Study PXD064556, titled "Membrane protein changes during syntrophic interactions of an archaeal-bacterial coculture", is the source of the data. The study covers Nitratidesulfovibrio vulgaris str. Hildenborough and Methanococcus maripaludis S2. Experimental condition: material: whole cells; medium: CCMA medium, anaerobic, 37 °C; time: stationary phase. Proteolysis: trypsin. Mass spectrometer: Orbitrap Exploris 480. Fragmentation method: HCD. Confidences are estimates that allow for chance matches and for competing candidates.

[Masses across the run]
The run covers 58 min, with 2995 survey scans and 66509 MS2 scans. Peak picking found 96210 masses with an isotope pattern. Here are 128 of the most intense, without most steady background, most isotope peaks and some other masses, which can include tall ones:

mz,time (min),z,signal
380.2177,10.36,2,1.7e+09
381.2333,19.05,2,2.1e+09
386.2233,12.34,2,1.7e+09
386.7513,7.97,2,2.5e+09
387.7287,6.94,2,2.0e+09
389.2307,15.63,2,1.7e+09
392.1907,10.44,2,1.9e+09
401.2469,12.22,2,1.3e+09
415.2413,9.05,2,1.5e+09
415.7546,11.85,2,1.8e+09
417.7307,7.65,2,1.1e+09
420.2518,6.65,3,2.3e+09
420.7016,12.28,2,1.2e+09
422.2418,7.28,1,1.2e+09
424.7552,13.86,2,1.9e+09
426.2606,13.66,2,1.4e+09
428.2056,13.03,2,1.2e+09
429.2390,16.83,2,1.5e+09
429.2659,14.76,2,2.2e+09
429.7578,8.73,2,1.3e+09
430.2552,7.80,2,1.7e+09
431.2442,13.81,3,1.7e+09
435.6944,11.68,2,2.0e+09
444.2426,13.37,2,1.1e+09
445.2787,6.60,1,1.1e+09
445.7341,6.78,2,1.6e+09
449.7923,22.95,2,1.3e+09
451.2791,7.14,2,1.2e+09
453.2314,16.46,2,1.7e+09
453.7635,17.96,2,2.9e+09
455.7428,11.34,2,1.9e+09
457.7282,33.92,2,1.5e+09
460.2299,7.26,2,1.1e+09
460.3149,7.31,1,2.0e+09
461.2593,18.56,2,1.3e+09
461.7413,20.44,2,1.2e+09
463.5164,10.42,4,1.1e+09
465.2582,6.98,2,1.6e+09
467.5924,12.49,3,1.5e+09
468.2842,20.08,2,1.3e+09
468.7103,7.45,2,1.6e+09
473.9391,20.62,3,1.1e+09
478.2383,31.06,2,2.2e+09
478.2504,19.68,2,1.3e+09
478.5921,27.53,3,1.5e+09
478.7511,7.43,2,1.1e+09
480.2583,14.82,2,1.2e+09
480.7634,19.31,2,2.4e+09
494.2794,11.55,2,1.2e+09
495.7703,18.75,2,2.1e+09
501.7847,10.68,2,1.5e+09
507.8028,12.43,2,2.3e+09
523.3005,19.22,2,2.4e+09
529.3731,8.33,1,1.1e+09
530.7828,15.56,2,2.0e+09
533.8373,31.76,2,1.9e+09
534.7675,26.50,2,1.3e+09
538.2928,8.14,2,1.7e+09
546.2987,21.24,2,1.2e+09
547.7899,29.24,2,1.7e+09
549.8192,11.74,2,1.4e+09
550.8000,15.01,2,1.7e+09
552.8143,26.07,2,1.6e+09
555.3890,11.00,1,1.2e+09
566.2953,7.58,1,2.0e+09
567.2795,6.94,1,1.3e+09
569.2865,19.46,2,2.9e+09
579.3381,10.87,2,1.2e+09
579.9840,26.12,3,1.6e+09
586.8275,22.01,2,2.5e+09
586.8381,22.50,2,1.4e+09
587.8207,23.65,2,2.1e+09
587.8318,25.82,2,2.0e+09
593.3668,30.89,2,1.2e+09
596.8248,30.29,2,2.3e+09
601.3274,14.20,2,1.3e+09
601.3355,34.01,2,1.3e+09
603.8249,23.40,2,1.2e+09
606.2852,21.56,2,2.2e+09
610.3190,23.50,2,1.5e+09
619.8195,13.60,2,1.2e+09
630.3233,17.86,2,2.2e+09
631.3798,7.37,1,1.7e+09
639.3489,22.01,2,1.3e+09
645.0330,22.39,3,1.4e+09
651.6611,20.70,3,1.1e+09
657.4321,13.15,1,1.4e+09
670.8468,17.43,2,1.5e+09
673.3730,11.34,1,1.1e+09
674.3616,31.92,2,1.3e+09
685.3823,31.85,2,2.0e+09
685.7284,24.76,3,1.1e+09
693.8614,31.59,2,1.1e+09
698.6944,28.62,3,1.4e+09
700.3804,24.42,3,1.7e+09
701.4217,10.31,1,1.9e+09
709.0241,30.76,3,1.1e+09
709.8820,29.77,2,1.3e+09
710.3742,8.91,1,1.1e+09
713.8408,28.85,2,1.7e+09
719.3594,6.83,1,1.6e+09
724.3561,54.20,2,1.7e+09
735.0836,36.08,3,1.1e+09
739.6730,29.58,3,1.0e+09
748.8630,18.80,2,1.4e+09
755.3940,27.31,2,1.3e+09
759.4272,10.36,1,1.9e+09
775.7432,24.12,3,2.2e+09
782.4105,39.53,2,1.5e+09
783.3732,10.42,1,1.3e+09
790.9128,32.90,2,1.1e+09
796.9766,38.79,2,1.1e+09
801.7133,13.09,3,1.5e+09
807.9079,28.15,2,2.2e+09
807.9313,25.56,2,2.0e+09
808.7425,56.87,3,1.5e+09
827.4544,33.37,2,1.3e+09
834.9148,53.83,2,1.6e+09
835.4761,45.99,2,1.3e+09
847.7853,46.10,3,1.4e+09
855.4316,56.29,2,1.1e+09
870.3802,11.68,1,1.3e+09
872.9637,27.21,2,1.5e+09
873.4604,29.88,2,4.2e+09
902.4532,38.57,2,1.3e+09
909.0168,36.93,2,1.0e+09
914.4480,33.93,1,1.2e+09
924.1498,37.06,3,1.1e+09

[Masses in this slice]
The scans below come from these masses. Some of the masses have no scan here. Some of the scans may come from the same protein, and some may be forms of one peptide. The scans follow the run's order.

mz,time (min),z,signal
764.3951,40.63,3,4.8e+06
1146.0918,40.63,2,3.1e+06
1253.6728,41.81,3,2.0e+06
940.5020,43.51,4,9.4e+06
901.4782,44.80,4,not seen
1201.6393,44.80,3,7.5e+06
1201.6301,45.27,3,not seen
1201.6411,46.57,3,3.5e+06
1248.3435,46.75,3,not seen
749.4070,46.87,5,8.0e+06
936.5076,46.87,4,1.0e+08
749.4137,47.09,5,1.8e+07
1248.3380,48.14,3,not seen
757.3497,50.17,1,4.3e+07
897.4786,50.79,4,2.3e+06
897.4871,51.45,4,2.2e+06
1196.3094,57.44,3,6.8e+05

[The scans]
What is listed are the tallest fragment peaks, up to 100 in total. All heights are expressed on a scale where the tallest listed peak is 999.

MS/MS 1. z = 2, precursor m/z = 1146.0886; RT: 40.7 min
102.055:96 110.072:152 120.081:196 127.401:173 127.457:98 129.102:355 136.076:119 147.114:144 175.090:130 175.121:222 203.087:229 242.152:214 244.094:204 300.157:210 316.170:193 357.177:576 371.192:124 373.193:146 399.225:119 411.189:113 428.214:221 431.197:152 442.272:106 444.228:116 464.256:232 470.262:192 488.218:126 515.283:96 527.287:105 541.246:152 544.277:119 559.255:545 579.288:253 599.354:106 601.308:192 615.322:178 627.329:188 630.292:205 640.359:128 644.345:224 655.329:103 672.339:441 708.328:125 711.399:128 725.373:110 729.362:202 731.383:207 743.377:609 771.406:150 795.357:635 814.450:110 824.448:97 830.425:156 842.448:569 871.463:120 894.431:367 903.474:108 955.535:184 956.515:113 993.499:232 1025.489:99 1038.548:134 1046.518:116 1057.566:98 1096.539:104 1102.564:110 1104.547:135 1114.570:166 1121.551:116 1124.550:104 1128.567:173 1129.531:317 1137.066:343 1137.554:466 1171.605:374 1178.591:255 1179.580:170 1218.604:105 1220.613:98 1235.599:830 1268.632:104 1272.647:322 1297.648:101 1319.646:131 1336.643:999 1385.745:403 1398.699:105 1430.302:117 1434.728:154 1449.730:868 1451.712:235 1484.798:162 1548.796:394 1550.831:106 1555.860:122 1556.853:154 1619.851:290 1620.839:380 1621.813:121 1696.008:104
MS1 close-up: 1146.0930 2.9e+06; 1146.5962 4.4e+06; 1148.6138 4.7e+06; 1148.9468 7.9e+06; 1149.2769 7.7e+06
ID: AMLQDIAVLTGGQVVSEDM[+15.9949]GIK (prob. 0.99)
Protein: Chaperonin GroEL (groEL, Q72AL6, Nitratidesulfovibrio vulgaris)
Peak assignments: Imm-E (102.06), y1-18 (129.10), y1 (147.11), a2 (175.09), b2 (203.09), int LQ (242.15), int QD (244.09), int DIA (300.16), b3 (316.17), int LQD (357.18), int MLQ (373.19), int DIAV (399.23), int QDIA (428.21), b4 (444.23), y4 (464.26), int LQDI (470.26), int MLQD (488.22), y5-64 (515.28), b5-18 (541.25), b5 (559.26), y5 (579.29), a6 (644.35), b6 (672.34), y6 (708.33), y14^2 (725.37), b7 (743.38), y7 (795.36), a8 (814.45), b8-18 (824.45), y8-64 (830.43), b8 (842.45), y8 (894.43), b9 (955.54), y9 (993.50), y10 (1121.55), precursor-18^2 (1137.07), y12-64 (1171.61), y11 (1178.59), y12 (1235.60), y13-64 (1272.65), y13 (1336.64), y14 (1449.73), y15-64 (1484.80), y15 (1548.80), y16 (1619.85)

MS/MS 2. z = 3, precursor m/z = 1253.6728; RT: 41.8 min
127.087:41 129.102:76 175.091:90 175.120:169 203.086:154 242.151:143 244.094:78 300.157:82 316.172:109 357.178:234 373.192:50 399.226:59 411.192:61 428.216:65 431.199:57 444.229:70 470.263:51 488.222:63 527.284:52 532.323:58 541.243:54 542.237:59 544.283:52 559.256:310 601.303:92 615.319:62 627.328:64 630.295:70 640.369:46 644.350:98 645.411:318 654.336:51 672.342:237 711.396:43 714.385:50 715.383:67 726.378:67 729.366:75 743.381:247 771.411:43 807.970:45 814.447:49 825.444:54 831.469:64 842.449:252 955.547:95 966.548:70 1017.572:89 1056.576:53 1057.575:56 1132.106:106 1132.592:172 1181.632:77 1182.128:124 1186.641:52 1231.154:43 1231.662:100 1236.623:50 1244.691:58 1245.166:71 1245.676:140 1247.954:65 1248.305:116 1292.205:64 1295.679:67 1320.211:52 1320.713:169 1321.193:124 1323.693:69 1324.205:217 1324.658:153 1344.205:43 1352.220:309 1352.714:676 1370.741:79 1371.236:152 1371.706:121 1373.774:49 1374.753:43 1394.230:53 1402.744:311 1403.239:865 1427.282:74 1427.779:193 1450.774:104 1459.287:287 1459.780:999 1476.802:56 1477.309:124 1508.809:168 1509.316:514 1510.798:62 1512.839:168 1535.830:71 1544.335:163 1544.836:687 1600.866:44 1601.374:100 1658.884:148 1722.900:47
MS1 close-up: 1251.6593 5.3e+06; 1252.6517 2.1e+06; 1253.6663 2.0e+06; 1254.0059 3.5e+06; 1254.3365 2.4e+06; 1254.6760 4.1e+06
Against scan 1, the neutral mass is about 1467.83 Da heavier. Recurring here: scan 1's b2, b3, b4, b5, b6, b7, b8 and b9. Moved by the same mass, divided by the ion's charge: scan 1's y14^2 to 1459.29 (y28^2 here).
ID: AMLQDIAVLTGGQVVSEDM[+15.9949]GIKLENISVADLGTAKR (prob. 0.99)
Protein: Chaperonin GroEL (groEL, Q72AL6, Nitratidesulfovibrio vulgaris)
Peak assignments: a2 (175.09), y1 (175.12), b2 (203.09), int DIA (300.16), b3 (316.17), int LQD (357.18), int MLQ (373.19), int DIAV (399.23), int QDIA (428.22), b4 (444.23), int LQDI (470.26), int MLQD (488.22), y5 (532.32), b5-18 (541.24), b5-17 (542.24), b5 (559.26), a6 (644.35), y6 (645.41), b6-18 (654.34), b6 (672.34), a7 (715.38), b7 (743.38), y15^2 (807.97), y8-17 (814.45), y8 (831.47), b8 (842.45), b9 (955.55), y18^2 (966.55), y10 (1017.57), b10 (1056.58), b10 isotope (1057.58), y21^2 (1132.11), y22^2 (1181.63), y22^2 isotope (1182.13), y23^2 (1231.15), y23^2 isotope (1231.66), y12 (1244.69), y26-64^2 (1320.21), y25^2 (1323.69), y26^2 (1352.22), y26^2 isotope (1352.71), y27-64^2 (1370.74), y27-64^2 isotope (1371.24), b26^2 (1371.71), y27-17^2 (1394.23), y27^2 (1402.74), y27^2 isotope (1403.24), y28-64^2 (1427.28), y28-64^2 isotope (1427.78), y28-17^2 (1450.77), y28^2 (1459.29), y29^2 (1508.81), y29^2 isotope (1509.32), y30-17^2 (1535.83), y30^2 (1544.34), y31^2 (1600.87), y31^2 isotope (1601.37)

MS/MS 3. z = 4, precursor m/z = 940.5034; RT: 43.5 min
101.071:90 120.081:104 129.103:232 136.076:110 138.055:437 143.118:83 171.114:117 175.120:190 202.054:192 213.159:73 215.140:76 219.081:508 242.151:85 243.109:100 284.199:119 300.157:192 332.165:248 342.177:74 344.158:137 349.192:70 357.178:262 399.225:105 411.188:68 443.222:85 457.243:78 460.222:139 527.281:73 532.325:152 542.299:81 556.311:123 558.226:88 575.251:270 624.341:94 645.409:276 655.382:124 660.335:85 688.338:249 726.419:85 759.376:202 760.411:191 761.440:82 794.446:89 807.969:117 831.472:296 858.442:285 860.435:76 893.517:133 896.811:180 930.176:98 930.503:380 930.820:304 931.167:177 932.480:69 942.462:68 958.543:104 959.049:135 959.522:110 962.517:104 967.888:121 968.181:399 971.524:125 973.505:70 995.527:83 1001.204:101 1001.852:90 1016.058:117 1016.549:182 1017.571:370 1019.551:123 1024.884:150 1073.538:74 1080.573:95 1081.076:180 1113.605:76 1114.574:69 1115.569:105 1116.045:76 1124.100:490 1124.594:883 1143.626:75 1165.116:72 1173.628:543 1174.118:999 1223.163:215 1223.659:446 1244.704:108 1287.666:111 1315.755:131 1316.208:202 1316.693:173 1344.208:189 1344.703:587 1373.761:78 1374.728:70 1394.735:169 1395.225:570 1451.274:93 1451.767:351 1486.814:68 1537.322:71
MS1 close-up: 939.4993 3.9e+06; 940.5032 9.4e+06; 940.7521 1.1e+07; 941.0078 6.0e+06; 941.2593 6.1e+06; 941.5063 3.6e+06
The same neutral mass as scan 2, at another charge, but 2 min later. A modification may sit on another residue here, which would move the fragments between the two sites. The peaks in common include that scan's y1, y5, y6, y8, y10, y12 and y15^2.
ID: AM[+15.9949]LQDIAVLTGGQVVSEDMGIKLENISVADLGTAKR (prob. 0.99)
Protein: Chaperonin GroEL (groEL, Q72AL6, Nitratidesulfovibrio vulgaris)
Peak assignments: Imm-Q (101.07), y1 (175.12), b2 (219.08), int GGQ (243.11), int IAV (284.20), int DIA (300.16), b3 (332.17), int GGQV (342.18), int TGGQ (344.16), int LQD (357.18), int DIAV (399.23), b4 (460.22), y5 (532.33), b5-17 (558.23), b5 (575.25), b6-64 (624.34), y6 (645.41), b6 (688.34), b7 (759.38), b8-64 (794.45), y15^2 (807.97), y8 (831.47), b8 (858.44), y18^2 (958.54), y18^2 isotope (959.05), b9 (971.52), y19^2 (1016.06), y10 (1017.57), y20^2 (1080.57), y20^2 isotope (1081.08), y21-17^2 (1115.57), y21^2 (1124.10), y21^2 isotope (1124.59), y22-17^2 (1165.12), y22^2 (1173.63), y23^2 (1223.16), y23^2 isotope (1223.66), y12 (1244.70), y26^2 (1344.21), y26^2 isotope (1344.70), y13 (1373.76), y27^2 (1394.74), y28^2 (1451.27), y14 (1486.81)

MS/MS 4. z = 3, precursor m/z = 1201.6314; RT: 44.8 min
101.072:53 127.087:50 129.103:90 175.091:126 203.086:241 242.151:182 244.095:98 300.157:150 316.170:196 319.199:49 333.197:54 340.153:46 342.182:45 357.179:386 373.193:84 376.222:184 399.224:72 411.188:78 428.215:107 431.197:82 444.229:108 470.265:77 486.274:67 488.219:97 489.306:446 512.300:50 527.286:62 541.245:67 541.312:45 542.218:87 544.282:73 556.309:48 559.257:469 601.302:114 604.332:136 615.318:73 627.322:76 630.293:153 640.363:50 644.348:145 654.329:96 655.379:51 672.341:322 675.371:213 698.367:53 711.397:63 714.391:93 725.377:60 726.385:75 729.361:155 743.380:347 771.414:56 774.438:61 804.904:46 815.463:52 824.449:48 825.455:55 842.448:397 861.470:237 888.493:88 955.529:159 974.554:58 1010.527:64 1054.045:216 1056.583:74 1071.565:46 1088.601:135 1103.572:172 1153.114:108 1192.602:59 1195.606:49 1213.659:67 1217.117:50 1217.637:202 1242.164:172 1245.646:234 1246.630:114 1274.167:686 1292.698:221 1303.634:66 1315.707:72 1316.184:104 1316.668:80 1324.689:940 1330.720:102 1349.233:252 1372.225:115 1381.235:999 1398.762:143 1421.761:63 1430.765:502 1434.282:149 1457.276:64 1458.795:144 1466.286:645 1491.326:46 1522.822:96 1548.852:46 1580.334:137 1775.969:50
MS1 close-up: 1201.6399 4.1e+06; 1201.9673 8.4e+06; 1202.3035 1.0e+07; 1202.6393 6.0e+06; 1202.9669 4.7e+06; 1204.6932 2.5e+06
Compared with scan 3, the neutral mass is about 156.11 Da lighter. Moved by the same mass: that scan's y5 to 376.22 (y4 here), y6 to 489.31 (y5 here), y8 to 675.37 (y7 here), y10 to 861.47 (y9 here), y12 to 1088.60 (y11 here).
ID: AMLQDIAVLTGGQVVSEDM[+15.9949]GIKLENISVADLGTAK (prob. 0.99)
Protein: Chaperonin GroEL (groEL, Q72AL6, Nitratidesulfovibrio vulgaris)
Peak assignments: Imm-Q (101.07), y1-18 (129.10), a2 (175.09), b2 (203.09), int LQ (242.15), int QD (244.10), int DIA (300.16), b3 (316.17), y3 (319.20), int LQD (357.18), int MLQ (373.19), y4 (376.22), int DIAV (399.22), int QDIA (428.22), b4 (444.23), int LQDI (470.27), int MLQD (488.22), y5 (489.31), b5-18 (541.25), b5 (559.26), y6 (604.33), a6 (644.35), b6-18 (654.33), b6 (672.34), y7 (675.37), b7-18 (725.38), b7 (743.38), y8 (774.44), b8 (842.45), y9 (861.47), y17^2 (888.49), b9 (955.53), y10 (974.55), y19^2 (1010.53), y20^2 (1054.05), b10 (1056.58), y11-17 (1071.57), y11 (1088.60), y21^2 (1103.57), y22^2 (1153.11), y12 (1217.64), y25-64^2 (1242.16), y24^2 (1245.65), y25^2 (1274.17), y26^2 (1324.69), y13 (1330.72), y27-64^2 (1349.23), y27-18^2 (1372.23), y27^2 (1381.24), y28-64^2 (1398.76), y28-18^2 (1421.76), y28^2 (1430.77), y29-64^2 (1434.28), y29-18^2 (1457.28), y29^2 (1466.29), y30^2 (1522.82), y31^2 (1580.33), y17 (1775.97)

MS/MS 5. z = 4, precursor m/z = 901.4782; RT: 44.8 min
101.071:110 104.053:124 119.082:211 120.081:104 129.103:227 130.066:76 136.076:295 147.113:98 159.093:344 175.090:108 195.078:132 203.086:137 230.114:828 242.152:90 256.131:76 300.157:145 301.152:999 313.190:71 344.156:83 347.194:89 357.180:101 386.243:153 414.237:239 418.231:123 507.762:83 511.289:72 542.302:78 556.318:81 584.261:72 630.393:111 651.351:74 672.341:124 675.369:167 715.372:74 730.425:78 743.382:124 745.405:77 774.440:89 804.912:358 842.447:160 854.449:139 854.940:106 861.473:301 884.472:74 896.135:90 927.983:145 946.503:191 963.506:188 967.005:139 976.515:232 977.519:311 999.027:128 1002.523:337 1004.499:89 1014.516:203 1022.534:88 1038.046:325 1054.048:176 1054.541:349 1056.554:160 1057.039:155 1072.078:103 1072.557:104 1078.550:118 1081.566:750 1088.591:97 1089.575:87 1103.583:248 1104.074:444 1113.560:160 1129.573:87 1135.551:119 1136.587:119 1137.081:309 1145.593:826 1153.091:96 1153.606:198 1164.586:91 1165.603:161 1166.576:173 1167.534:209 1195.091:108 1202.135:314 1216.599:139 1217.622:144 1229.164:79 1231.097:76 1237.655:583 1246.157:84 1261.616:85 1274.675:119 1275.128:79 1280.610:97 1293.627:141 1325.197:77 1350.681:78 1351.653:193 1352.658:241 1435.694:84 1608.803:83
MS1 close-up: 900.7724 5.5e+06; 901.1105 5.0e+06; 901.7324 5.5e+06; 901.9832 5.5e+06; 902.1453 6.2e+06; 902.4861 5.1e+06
Same neutral mass as scan 4, at another charge and at about the same time. Shared peaks include scan 4's y7, y8, y9, y11, y12, y20^2, y21^2 and y22^2.
ID: AMLQDIAVLTGGQVVSEDM[+15.9949]GIKLENISVADLGTAK (prob. 0.90)
Protein: Chaperonin GroEL (groEL, Q72AL6, Nitratidesulfovibrio vulgaris)
Peak assignments: Imm-Q (101.07), Imm-M (104.05), y1-18 (129.10), y1 (147.11), a2 (175.09), b2 (203.09), b6 (672.34), y7 (675.37), b7 (743.38), y8 (774.44), b8 (842.45), y9 (861.47), y20^2 (1054.05), y20^2 isotope (1054.54), y11 (1088.59), y21^2 (1103.58), b22^2 (1137.08), y22^2 (1153.09), b12-17 (1153.61), y12 (1217.62)
Apparently also in the isolation window: TQAIQSAAESTEMLLRIDDVIAAEK (3+), giving b2 (230.11), b3 (301.15), y3 (347.19), b4 (414.24), y4 (418.23)

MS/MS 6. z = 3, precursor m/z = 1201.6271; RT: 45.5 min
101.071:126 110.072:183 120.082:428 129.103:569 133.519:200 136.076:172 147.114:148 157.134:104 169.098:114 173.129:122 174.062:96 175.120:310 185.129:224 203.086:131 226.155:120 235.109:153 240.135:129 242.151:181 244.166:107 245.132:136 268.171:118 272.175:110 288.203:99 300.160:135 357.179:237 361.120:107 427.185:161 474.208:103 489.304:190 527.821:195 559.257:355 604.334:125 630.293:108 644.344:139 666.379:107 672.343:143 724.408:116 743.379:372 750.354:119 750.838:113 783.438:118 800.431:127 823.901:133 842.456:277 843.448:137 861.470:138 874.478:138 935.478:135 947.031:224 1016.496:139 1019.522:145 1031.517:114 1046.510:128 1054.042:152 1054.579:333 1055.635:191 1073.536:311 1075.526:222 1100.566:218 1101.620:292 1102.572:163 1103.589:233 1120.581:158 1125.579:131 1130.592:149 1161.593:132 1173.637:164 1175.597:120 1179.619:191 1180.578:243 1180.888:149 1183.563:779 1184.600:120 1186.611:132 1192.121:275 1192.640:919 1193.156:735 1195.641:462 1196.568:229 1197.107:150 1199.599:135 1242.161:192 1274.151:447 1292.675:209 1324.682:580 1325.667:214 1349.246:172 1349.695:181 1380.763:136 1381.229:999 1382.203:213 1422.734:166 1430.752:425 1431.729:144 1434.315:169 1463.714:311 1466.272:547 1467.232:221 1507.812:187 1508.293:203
The same precursor as scan 4. Recurring here: scan 4's y9, y20^2, y21^2, y25^2, y26^2, y27^2, y28^2 and y29^2.
ID: AMLQDIAVLTGGQVVSEDM[+15.9949]GIKLENISVADLGTAK (prob. 0.90)
Protein: Chaperonin GroEL (groEL, Q72AL6, Nitratidesulfovibrio vulgaris)
Peak assignments: Imm-Q (101.07), y1-18 (129.10), y1 (147.11), b2 (203.09), int LQD (357.18), y5 (489.30), b5 (559.26), y6 (604.33), a6 (644.34), b6 (672.34), b7 (743.38), b8 (842.46), y9-18 (843.45), y9 (861.47), y20^2 (1054.04), y21^2 (1103.59), precursor-18^3 (1195.64), y25-64^2 (1242.16), y25^2 (1274.15), y26^2 (1324.68), y27^2 (1381.23), y28^2 (1430.75), y29^2 (1466.27)

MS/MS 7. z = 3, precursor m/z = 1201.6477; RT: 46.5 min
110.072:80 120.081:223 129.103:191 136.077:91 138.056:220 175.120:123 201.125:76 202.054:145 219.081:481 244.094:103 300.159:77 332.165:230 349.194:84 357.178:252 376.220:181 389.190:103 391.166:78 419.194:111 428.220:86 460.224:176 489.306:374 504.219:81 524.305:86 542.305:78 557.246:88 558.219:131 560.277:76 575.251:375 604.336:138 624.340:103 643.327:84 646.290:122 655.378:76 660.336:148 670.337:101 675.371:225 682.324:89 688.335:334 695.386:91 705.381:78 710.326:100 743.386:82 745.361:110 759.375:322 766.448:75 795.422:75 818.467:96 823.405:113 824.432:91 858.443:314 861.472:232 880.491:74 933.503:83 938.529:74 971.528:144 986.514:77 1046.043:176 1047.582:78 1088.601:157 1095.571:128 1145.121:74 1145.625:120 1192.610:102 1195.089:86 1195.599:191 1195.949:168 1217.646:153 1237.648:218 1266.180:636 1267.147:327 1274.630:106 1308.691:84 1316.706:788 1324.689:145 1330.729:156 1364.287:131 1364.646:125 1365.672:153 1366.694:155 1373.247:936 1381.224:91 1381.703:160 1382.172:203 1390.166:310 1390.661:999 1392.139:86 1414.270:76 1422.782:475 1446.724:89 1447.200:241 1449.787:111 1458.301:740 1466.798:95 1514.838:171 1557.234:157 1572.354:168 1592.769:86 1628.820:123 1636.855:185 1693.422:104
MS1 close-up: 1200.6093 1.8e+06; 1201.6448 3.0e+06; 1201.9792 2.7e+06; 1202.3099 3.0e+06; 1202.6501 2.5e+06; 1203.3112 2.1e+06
The same neutral mass as scan 5, at another charge, but 2 min later. A modification may sit on another residue here, which would move the fragments between the two sites. Recurring here: that scan's y7, y9, y11 and y12.
ID: AM[+15.9949]LQDIAVLTGGQVVSEDMGIKLENISVADLGTAK (prob. 0.90)
Protein: Chaperonin GroEL (groEL, Q72AL6, Nitratidesulfovibrio vulgaris)
Peak assignments: y1-18 (129.10), y2-17 (201.13), b2 (219.08), int QD (244.09), int DIA (300.16), b3 (332.17), int LQD (357.18), y4 (376.22), int M[+15.9949]LQ (389.19), int QDIA (428.22), b4 (460.22), y5 (489.31), int M[+15.9949]LQD (504.22), b5-18 (557.25), b5-17 (558.22), b5 (575.25), y6 (604.34), b6-64 (624.34), b6-18 (670.34), y7 (675.37), b6 (688.34), b7 (759.38), b8 (858.44), y9 (861.47), y17^2 (880.49), b9 (971.53), y20^2 (1046.04), y11 (1088.60), y21^2 (1095.57), y22^2 (1145.12), y22^2 isotope (1145.63), precursor-17^3 (1195.95), y12 (1217.65), y24^2 (1237.65), y25^2 (1266.18), y26^2 (1316.71), y13 (1330.73), y27^2 (1373.25), y28-17^2 (1414.27), y28^2 (1422.78), y29-17^2 (1449.79), y29^2 (1458.30), y30^2 (1514.84), y31^2 (1572.35)

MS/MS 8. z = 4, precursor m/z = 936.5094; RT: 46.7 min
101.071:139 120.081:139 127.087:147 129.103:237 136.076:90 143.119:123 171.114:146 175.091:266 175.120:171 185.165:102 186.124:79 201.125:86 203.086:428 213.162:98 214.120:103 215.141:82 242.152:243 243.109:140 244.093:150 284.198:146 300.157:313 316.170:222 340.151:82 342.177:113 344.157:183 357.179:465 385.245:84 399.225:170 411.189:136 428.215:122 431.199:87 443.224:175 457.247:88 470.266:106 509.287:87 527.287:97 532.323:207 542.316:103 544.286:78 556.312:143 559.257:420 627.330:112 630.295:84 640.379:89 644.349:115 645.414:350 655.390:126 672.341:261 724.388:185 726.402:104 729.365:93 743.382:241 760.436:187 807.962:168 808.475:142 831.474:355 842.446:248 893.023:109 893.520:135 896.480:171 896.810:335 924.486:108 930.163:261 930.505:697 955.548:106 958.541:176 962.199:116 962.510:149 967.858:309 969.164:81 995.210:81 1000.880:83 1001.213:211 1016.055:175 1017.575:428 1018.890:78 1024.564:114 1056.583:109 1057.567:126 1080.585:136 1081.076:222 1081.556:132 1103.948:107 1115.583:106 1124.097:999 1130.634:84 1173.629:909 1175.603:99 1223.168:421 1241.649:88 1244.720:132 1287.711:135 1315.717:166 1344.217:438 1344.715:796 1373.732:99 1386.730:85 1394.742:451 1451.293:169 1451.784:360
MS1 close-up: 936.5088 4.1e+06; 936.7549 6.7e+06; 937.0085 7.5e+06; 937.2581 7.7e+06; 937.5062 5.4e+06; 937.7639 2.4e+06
Compared with scan 3, the neutral mass is about 15.98 Da lighter. Recurring here: that scan's y19^2, y20^2, y21^2, y22^2, y23^2, y26^2, y27^2 and y28^2. Shifted by that mass: scan 3's b8 to 842.45.
ID: AMLQDIAVLTGGQVVSEDMGIKLENISVADLGTAKR (prob. 0.99)
Protein: Chaperonin GroEL (groEL, Q72AL6, Nitratidesulfovibrio vulgaris)
Peak assignments: Imm-Q (101.07), int AV-28 (143.12), int AV (171.11), a2 (175.09), y1 (175.12), int VL-28 (185.17), int IS (201.13), b2 (203.09), int VL (213.16), int LT (215.14), int LQ (242.15), int GGQ (243.11), int QD (244.09), int IAV (284.20), int DIA (300.16), b3 (316.17), int GGQV (342.18), int TGGQ (344.16), int LQD (357.18), int AVLT (385.25), int DIAV (399.23), int QDIA (428.22), int LQDI (470.27), y10^2 (509.29), y5 (532.32), b5 (559.26), a6 (644.35), y6 (645.41), b6 (672.34), b7 (743.38), y7 (760.44), y15^2 (807.96), y8 (831.47), b8 (842.45), y17^2 (893.02), y17^2 isotope (893.52), y26^3 (896.48), y26^3 isotope (896.81), y27^3 (930.16), y27^3 isotope (930.51), y18^2 (958.54), y28^3 (967.86), y29^3 (1000.88), y29^3 isotope (1001.21), y19^2 (1016.06), y10 (1017.58), y30^3 (1024.56), b10 (1056.58), y20^2 (1080.59), y21-17^2 (1115.58), y21^2 (1124.10), y22^2 (1173.63), y23^2 (1223.17), b24-17^2 (1241.65), y12 (1244.72), y25^2 (1315.72), y26^2 (1344.22), y26^2 isotope (1344.72), y13 (1373.73), y27^2 (1394.74), y28^2 (1451.29), y28^2 isotope (1451.78)

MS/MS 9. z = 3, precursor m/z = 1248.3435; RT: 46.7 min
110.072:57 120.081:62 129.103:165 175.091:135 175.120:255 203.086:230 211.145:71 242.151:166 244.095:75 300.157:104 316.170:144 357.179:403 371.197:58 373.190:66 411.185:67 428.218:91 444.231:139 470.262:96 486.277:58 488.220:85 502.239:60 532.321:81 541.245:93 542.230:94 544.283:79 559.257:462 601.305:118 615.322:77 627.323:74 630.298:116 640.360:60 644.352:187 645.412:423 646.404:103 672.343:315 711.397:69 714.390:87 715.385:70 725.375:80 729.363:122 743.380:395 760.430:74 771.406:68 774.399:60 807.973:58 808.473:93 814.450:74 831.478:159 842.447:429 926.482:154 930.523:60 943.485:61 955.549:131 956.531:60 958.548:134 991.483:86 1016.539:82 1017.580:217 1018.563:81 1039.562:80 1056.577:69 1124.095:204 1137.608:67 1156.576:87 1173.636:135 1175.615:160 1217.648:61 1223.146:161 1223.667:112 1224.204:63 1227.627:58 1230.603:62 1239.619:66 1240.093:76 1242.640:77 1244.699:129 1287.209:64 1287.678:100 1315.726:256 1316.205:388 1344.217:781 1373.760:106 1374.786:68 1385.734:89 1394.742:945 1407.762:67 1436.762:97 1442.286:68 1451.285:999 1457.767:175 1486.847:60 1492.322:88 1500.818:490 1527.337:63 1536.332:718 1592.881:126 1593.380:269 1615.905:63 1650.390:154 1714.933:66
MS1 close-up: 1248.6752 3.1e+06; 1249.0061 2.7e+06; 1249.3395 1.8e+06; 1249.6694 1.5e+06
The same neutral mass as scan 8, at another charge and at about the same time. Shared peaks include that scan's y18^2, y21^2, y22^2, y23^2, y25^2, y26^2, y27^2 and y28^2.
ID: AMLQDIAVLTGGQVVSEDMGIKLENISVADLGTAKR (prob. 0.99)
Protein: Chaperonin GroEL (groEL, Q72AL6, Nitratidesulfovibrio vulgaris)
Peak assignments: a2 (175.09), y1 (175.12), b2 (203.09), int LQ (242.15), int QD (244.10), int DIA (300.16), b3 (316.17), int LQD (357.18), int QDIA (428.22), b4 (444.23), int LQDI (470.26), int MLQD (488.22), y5 (532.32), b5-18 (541.25), b5-17 (542.23), b5 (559.26), a6 (644.35), y6 (645.41), b6 (672.34), a7 (715.39), b7-18 (725.38), b7 (743.38), y7 (760.43), y15^2 (807.97), y15^2 isotope (808.47), y8-17 (814.45), y8 (831.48), b8 (842.45), y9 (930.52), b9 (955.55), y18^2 (958.55), y10 (1017.58), b10-17 (1039.56), b10 (1056.58), y21^2 (1124.10), y22^2 (1173.64), y23^2 (1223.15), precursor-17^3 (1242.64), y12 (1244.70), y24^2 (1287.21), y25^2 (1315.73), y26^2 (1344.22), y13 (1373.76), y27-18^2 (1385.73), y27^2 (1394.74), y28-18^2 (1442.29), y28^2 (1451.29), y14 (1486.85), y29-17^2 (1492.32), y29^2 (1500.82), y30-18^2 (1527.34), y30^2 (1536.33), y31^2 (1592.88), y31^2 isotope (1593.38), y32^2 (1650.39)

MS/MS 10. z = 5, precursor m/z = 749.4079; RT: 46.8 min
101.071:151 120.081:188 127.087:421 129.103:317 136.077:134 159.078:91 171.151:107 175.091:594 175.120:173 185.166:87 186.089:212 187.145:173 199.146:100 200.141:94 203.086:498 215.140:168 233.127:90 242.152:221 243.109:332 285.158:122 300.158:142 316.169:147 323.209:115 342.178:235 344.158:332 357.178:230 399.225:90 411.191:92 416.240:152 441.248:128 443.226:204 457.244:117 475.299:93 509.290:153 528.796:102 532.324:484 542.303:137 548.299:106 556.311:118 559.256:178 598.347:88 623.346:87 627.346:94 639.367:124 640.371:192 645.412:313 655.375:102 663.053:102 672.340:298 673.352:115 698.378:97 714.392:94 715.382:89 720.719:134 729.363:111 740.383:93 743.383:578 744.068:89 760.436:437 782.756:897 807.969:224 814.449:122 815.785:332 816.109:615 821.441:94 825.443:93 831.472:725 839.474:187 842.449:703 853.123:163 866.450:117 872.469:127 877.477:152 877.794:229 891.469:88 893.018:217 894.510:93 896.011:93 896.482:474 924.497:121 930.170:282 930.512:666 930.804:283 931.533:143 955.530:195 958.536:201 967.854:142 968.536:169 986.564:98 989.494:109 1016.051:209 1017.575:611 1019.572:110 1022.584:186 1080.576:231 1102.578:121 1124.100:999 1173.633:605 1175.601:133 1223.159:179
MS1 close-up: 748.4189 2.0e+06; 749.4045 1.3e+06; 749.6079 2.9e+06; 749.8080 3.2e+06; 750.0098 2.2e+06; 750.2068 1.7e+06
The same neutral mass as scan 8, in a different charge state and at about the same time. Shared peaks include scan 8's y19^2, y20^2, y21^2, y22^2, y23^2, y26^3, y27^3 and y28^3.
ID: AMLQDIAVLTGGQVVSEDMGIKLENISVADLGTAKR (prob. 0.99)
Protein: Chaperonin GroEL (groEL, Q72AL6, Nitratidesulfovibrio vulgaris)
Peak assignments: Imm-Q (101.07), int TG (159.08), int VV-28 (171.15), a2 (175.09), y1 (175.12), int GQ (186.09), int LT-28 (187.15), int VV (199.15), int AK (200.14), b2 (203.09), int LT (215.14), int LQ (242.15), int GGQ (243.11), int GQV (285.16), int DIA (300.16), b3 (316.17), y6^2 (323.21), int GGQV (342.18), int TGGQ (344.16), int LQD (357.18), int DIAV (399.23), y8^2 (416.24), y4 (475.30), y10^2 (509.29), y5 (532.32), b5 (559.26), y18^3 (639.37), y6 (645.41), b6 (672.34), a7 (715.38), y20^3 (720.72), b7 (743.38), y7 (760.44), y22^3 (782.76), y15^2 (807.97), y8-17 (814.45), y23^3 (815.79), y8 (831.47), b8 (842.45), y25^3 (877.48), y17^2 (893.02), y26^3 (896.48), y27^3 (930.17), y27^3 isotope (930.51), b9 (955.53), y18^2 (958.54), y28^3 (967.85), y19^2 (1016.05), y10 (1017.58), y20^2 (1080.58), y21^2 (1124.10), y22^2 (1173.63), y23^2 (1223.16)

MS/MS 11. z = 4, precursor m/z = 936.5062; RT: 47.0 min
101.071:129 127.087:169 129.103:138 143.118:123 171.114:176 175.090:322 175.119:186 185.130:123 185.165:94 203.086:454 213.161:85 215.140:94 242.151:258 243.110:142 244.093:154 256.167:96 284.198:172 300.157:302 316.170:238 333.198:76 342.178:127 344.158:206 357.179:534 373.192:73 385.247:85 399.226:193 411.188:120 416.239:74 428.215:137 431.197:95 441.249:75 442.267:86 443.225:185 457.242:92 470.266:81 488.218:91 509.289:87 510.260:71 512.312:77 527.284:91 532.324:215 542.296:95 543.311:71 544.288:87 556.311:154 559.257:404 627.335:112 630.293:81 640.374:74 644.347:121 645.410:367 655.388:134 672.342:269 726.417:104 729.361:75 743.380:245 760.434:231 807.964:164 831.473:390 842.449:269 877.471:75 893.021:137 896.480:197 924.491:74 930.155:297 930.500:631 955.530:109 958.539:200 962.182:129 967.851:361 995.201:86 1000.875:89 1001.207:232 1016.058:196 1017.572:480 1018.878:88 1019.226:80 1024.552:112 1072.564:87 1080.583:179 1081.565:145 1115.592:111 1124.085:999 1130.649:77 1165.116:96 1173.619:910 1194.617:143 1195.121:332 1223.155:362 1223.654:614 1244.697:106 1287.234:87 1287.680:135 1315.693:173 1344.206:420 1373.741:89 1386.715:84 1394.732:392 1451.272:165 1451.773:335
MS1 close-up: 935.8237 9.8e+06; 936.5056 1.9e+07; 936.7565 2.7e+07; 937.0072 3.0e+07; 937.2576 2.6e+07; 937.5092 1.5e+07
Same neutral mass as scan 10, in a different charge state and at about the same time. Shared peaks include scan 10's y20^2, y21^2, y22^2, y23^2, y25^3, y26^3, y27^3 and y28^3.
ID: AMLQDIAVLTGGQVVSEDMGIKLENISVADLGTAKR (prob. 0.99)
Protein: Chaperonin GroEL (groEL, Q72AL6, Nitratidesulfovibrio vulgaris)
Peak assignments: Imm-Q (101.07), int AV-28 (143.12), int AV (171.11), a2 (175.09), y1 (175.12), int IA (185.13), int VL-28 (185.17), b2 (203.09), int VL (213.16), int LT (215.14), int LQ (242.15), int GGQ (243.11), int QD (244.09), int IAV (284.20), int DIA (300.16), b3 (316.17), int GGQV (342.18), int TGGQ (344.16), int LQD (357.18), int MLQ (373.19), int AVLT (385.25), int DIAV (399.23), y8^2 (416.24), int QDIA (428.22), int LQDI (470.27), int MLQD (488.22), y10^2 (509.29), y5 (532.32), b5 (559.26), a6 (644.35), y6 (645.41), b6 (672.34), b7 (743.38), y7 (760.43), y15^2 (807.96), y8 (831.47), b8 (842.45), y25^3 (877.47), y17^2 (893.02), y26^3 (896.48), y27^3 (930.16), b9 (955.53), y18^2 (958.54), y28^3 (967.85), y29^3 (1000.88), y29^3 isotope (1001.21), y19^2 (1016.06), y10 (1017.57), y30^3 (1024.55), y20^2 (1080.58), y21-17^2 (1115.59), y21^2 (1124.09), y11 (1130.65), y22-17^2 (1165.12), y22^2 (1173.62), y23^2 (1223.16), y23^2 isotope (1223.65), y12 (1244.70), y25^2 (1315.69), y26^2 (1344.21), y13 (1373.74), y27^2 (1394.73), y28^2 (1451.27), y28^2 isotope (1451.77)

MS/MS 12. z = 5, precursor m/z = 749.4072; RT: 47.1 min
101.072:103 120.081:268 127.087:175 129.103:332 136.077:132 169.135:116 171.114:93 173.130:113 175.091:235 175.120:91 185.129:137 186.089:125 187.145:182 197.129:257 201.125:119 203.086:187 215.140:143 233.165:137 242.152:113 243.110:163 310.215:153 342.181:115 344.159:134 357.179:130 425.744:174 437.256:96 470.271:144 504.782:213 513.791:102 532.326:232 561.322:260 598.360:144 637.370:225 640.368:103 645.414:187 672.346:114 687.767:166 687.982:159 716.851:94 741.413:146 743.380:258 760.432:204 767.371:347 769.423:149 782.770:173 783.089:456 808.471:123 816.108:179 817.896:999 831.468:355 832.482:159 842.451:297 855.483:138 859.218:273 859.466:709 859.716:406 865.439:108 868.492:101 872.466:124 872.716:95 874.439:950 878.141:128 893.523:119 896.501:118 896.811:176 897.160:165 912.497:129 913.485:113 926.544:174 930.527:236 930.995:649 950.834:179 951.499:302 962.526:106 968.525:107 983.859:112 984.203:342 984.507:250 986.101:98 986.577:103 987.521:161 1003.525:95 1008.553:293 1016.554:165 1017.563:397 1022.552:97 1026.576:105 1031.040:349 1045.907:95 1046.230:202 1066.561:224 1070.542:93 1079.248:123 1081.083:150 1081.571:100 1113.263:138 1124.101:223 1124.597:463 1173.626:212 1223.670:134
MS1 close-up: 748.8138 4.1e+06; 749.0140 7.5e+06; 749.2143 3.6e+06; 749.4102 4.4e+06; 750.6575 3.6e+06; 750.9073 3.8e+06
Same precursor as scan 10 and at about the same time. The peaks in common include that scan's y5, y6, y7, y8, y10, y21^2, y22^2 and y22^3.
ID: AMLQDIAVLTGGQVVSEDMGIKLENISVADLGTAKR (prob. 0.90)
Protein: Chaperonin GroEL (groEL, Q72AL6, Nitratidesulfovibrio vulgaris)
Peak assignments: Imm-Q (101.07), a2 (175.09), y1 (175.12), b2 (203.09), y5 (532.33), y6 (645.41), b6 (672.35), b7 (743.38), y7 (760.43), y22^3 (782.77), y8 (831.47), b8 (842.45), y16-18^2 (855.48), y9 (930.53), y10 (1017.56), y21^2 (1124.10), y21^2 isotope (1124.60), y22^2 (1173.63)

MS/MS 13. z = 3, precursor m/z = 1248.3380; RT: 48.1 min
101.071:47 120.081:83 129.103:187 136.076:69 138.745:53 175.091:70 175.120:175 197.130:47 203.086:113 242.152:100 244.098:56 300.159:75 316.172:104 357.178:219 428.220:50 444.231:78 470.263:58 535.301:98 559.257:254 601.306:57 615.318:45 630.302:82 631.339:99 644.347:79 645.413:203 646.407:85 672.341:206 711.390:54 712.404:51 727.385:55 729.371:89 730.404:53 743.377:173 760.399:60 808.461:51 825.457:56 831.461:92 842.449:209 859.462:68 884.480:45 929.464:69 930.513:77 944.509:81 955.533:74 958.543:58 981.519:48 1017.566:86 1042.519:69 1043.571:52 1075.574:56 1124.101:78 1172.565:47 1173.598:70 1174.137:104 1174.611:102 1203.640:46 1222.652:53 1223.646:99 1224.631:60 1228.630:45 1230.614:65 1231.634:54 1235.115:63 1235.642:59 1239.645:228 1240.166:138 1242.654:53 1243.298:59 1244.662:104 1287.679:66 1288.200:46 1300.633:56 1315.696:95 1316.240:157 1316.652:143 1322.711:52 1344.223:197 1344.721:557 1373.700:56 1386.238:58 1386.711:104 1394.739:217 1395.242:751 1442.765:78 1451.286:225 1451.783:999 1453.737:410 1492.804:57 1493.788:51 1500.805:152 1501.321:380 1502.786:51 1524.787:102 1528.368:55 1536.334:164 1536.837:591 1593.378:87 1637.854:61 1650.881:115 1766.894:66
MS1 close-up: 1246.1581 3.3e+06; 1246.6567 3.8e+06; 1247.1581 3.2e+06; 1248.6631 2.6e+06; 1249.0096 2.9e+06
Same neutral mass as scan 11, in a different charge state. The peaks in common include that scan's y10, y18^2, y21^2, y22^2, y25^2, y26^2, y27^2 and y28^2.
ID: AMLQDIAVLTGGQVVSEDMGIKLENISVADLGTAKR (prob. 0.90)
Protein: Chaperonin GroEL (groEL, Q72AL6, Nitratidesulfovibrio vulgaris)
Peak assignments: Imm-Q (101.07), a2 (175.09), y1 (175.12), b2 (203.09), int DIA (300.16), b3 (316.17), int LQD (357.18), b4 (444.23), int LQDI (470.26), b5 (559.26), a6 (644.35), y6 (645.41), b6 (672.34), b7 (743.38), y8 (831.46), b8 (842.45), b9 (955.53), y18^2 (958.54), y10 (1017.57), y21^2 (1124.10), y22^2 (1173.60), precursor-17^3 (1242.65), y25^2 (1315.70), y26^2 (1344.22), y26^2 isotope (1344.72), y27-17^2 (1386.24), y27^2 (1394.74), y28-17^2 (1442.77), y28^2 (1451.29), y29^2 (1500.81), y30^2 (1536.33)
Apparently also in the isolation window: VLGFDVVELAPIAGWHAADFAAAR (2+), giving y5 (535.30), b8 (859.46), y9 (929.46), y11 (1172.57), y14 (1453.74), y15 (1524.79), y16 (1637.85)

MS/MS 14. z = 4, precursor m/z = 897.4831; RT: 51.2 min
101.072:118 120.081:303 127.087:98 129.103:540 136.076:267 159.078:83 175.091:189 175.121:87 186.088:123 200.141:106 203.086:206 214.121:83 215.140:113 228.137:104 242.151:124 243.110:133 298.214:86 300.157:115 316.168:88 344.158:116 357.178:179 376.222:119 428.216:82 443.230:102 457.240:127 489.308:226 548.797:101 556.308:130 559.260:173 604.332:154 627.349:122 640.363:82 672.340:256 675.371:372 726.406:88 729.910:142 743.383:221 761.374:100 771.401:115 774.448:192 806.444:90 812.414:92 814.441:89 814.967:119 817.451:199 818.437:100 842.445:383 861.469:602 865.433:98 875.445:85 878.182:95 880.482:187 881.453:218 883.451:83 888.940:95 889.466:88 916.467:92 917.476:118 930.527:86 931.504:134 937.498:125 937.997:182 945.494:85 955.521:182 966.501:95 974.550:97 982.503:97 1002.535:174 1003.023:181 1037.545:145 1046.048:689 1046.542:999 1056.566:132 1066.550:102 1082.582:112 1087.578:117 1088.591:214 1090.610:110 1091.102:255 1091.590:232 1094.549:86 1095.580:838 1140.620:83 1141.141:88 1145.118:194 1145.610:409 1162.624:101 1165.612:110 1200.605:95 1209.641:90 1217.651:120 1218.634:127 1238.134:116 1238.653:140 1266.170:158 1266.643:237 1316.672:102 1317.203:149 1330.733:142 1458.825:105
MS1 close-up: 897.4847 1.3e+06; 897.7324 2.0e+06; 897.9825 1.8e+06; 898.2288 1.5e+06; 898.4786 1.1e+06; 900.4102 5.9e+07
Relative to scan 6, this peptide measures about 15.96 Da lighter. The peaks in common include that scan's b2, b5, b6, b7, b8, y5, y6 and y9. Shifted by that mass, divided by the ion's charge: that scan's y20^2 to 1046.05, y25^2 to 1266.17.
ID: AMLQDIAVLTGGQVVSEDMGIKLENISVADLGTAK (prob. 0.99)
Protein: Chaperonin GroEL (groEL, Q72AL6, Nitratidesulfovibrio vulgaris)
Peak assignments: Imm-Q (101.07), y1-18 (129.10), int TG (159.08), a2 (175.09), int GQ (186.09), y2-18 (200.14), b2 (203.09), int LT (215.14), int QV (228.14), int LQ (242.15), int GGQ (243.11), int DIA (300.16), b3 (316.17), int TGGQ (344.16), int LQD (357.18), y4 (376.22), int QDIA (428.22), y5 (489.31), b5 (559.26), y6 (604.33), b6 (672.34), y7 (675.37), y14^2 (729.91), b7 (743.38), y8 (774.45), y16-17^2 (806.44), y16^2 (814.97), b8 (842.45), y9 (861.47), y17^2 (880.48), y18^2 (938.00), b9 (955.52), y10 (974.55), y19^2 (1002.54), y20^2 (1046.05), y20^2 isotope (1046.54), b10 (1056.57), y11 (1088.59), y21^2 (1095.58), y22^2 (1145.12), y22^2 isotope (1145.61), y12-17 (1200.61), y12 (1217.65), y25^2 (1266.17), y26^2 (1316.67), y13 (1330.73), y14 (1458.83)

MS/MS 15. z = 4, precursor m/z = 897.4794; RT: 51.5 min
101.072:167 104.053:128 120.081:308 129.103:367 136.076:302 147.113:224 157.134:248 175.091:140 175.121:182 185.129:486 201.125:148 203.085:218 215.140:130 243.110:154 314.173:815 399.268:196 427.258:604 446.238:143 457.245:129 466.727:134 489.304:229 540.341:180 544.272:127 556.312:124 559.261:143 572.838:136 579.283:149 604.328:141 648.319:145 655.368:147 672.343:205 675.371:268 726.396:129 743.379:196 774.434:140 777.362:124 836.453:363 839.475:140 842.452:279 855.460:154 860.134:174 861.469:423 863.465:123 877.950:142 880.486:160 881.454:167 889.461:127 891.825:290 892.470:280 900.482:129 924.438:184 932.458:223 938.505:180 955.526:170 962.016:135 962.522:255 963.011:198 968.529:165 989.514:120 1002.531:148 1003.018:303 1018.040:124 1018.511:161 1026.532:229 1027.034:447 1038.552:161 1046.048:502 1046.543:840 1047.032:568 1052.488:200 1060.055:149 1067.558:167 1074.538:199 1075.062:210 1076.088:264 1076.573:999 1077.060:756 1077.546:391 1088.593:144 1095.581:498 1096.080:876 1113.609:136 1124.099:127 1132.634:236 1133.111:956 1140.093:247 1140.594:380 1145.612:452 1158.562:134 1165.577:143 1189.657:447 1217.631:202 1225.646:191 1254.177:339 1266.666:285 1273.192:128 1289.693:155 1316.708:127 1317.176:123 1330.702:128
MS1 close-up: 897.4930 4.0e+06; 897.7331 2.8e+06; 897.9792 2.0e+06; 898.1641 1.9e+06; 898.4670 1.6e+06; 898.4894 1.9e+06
The same precursor as scan 14 and at about the same time. The peaks in common include that scan's y8, y9, y11, y12, y17^2, y19^2, y20^2 and y21^2.
ID: AMLQDIAVLTGGQVVSEDMGIKLENISVADLGTAK (prob. 0.99)
Protein: Chaperonin GroEL (groEL, Q72AL6, Nitratidesulfovibrio vulgaris)
Peak assignments: Imm-Q (101.07), Imm-M (104.05), y1-18 (129.10), y1 (147.11), a2 (175.09), y2-17 (201.13), b2 (203.09), int GGQ (243.11), y5 (489.30), b5 (559.26), y6 (604.33), b6 (672.34), y7 (675.37), b7 (743.38), y8 (774.43), b8 (842.45), y9 (861.47), y17^2 (880.49), b9-17 (938.51), b9 (955.53), y19^2 (1002.53), b10-18 (1038.55), y20^2 (1046.05), y20^2 isotope (1046.54), y11 (1088.59), y21^2 (1095.58), y21^2 isotope (1096.08), b11 (1113.61), y12 (1217.63), y13 (1330.70)

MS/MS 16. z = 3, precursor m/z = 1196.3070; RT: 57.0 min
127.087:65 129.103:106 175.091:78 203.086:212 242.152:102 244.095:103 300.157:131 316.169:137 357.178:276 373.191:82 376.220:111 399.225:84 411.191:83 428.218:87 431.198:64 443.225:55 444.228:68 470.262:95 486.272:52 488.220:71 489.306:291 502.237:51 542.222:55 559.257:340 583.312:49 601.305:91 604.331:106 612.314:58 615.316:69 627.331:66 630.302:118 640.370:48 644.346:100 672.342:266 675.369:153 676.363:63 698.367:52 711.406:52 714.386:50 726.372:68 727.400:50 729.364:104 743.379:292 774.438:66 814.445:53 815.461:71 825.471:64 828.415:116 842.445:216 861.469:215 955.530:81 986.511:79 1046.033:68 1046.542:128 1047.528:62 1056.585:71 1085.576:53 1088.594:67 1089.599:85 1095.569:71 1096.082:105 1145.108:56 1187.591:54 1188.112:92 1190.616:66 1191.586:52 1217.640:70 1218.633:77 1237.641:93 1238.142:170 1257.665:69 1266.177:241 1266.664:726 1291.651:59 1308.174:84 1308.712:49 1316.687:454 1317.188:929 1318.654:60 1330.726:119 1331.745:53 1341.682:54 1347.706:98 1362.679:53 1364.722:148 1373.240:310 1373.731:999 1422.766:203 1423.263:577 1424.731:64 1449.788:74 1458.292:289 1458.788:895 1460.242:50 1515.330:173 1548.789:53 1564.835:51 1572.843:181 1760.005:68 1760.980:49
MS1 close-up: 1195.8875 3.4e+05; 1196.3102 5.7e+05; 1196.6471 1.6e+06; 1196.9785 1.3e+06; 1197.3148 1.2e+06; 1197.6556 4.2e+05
Same neutral mass as scan 14, in a different charge state, but 6 min later. The peaks in common include scan 14's y11, y12, y13, y20^2, y21^2, y22^2, y25^2 and y26^2.
ID: AMLQDIAVLTGGQVVSEDMGIKLENISVADLGTAK (prob. 0.99)
Protein: Chaperonin GroEL (groEL, Q72AL6, Nitratidesulfovibrio vulgaris)
Peak assignments: y1-18 (129.10), a2 (175.09), b2 (203.09), int LQ (242.15), int QD (244.10), int DIA (300.16), b3 (316.17), int LQD (357.18), int MLQ (373.19), y4 (376.22), int DIAV (399.23), int QDIA (428.22), b4 (444.23), int LQDI (470.26), int MLQD (488.22), y5 (489.31), b5-17 (542.22), b5 (559.26), y6 (604.33), a6 (644.35), b6 (672.34), y7 (675.37), b7 (743.38), y8 (774.44), b8 (842.45), y9 (861.47), b9 (955.53), y20^2 (1046.03), y20^2 isotope (1046.54), b10 (1056.59), y11 (1088.59), y11 isotope (1089.60), y21^2 (1095.57), y22^2 (1145.11), precursor-17^3 (1190.62), y12 (1217.64), y24^2 (1237.64), y24^2 isotope (1238.14), y25^2 (1266.18), y26-17^2 (1308.17), y26^2 (1316.69), y26^2 isotope (1317.19), y13 (1330.73), y27-17^2 (1364.72), y27^2 (1373.24), y28^2 (1422.77), y28^2 isotope (1423.26), y29^2 (1458.29), y29^2 isotope (1458.79)

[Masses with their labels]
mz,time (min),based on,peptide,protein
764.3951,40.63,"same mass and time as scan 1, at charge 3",AMLQDIAVLTGGQVVSEDM[+15.9949]GIK,groEL
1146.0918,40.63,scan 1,AMLQDIAVLTGGQVVSEDM[+15.9949]GIK,groEL
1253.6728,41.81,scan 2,AMLQDIAVLTGGQVVSEDM[+15.9949]GIKLENISVADLGTAKR,groEL
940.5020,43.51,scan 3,AM[+15.9949]LQDIAVLTGGQVVSEDMGIKLENISVADLGTAKR,groEL
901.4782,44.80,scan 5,AMLQDIAVLTGGQVVSEDM[+15.9949]GIKLENISVADLGTAK,groEL
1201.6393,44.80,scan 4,AMLQDIAVLTGGQVVSEDM[+15.9949]GIKLENISVADLGTAK,groEL
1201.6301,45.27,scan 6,AMLQDIAVLTGGQVVSEDM[+15.9949]GIKLENISVADLGTAK,groEL
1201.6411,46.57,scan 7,AM[+15.9949]LQDIAVLTGGQVVSEDMGIKLENISVADLGTAK,groEL
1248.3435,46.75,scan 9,AMLQDIAVLTGGQVVSEDMGIKLENISVADLGTAKR,groEL
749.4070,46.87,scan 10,AMLQDIAVLTGGQVVSEDMGIKLENISVADLGTAKR,groEL
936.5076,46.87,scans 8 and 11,AMLQDIAVLTGGQVVSEDMGIKLENISVADLGTAKR,groEL
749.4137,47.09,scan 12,AMLQDIAVLTGGQVVSEDMGIKLENISVADLGTAKR,groEL
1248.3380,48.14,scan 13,AMLQDIAVLTGGQVVSEDMGIKLENISVADLGTAKR,groEL
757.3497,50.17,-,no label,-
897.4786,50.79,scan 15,AMLQDIAVLTGGQVVSEDMGIKLENISVADLGTAK,groEL
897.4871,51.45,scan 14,AMLQDIAVLTGGQVVSEDMGIKLENISVADLGTAK,groEL
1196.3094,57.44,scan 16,AMLQDIAVLTGGQVVSEDMGIKLENISVADLGTAK,groEL

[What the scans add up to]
- Scans 1, 2, 3, 4, 5, 6, 7, 8, 9, 10, 11, 12, 13, 14, 15 and 16: 3 peptides of Chaperonin GroEL (groEL, Q72AL6, Nitratidesulfovibrio vulgaris). These scans cover residues 287-322 of its 547 residues.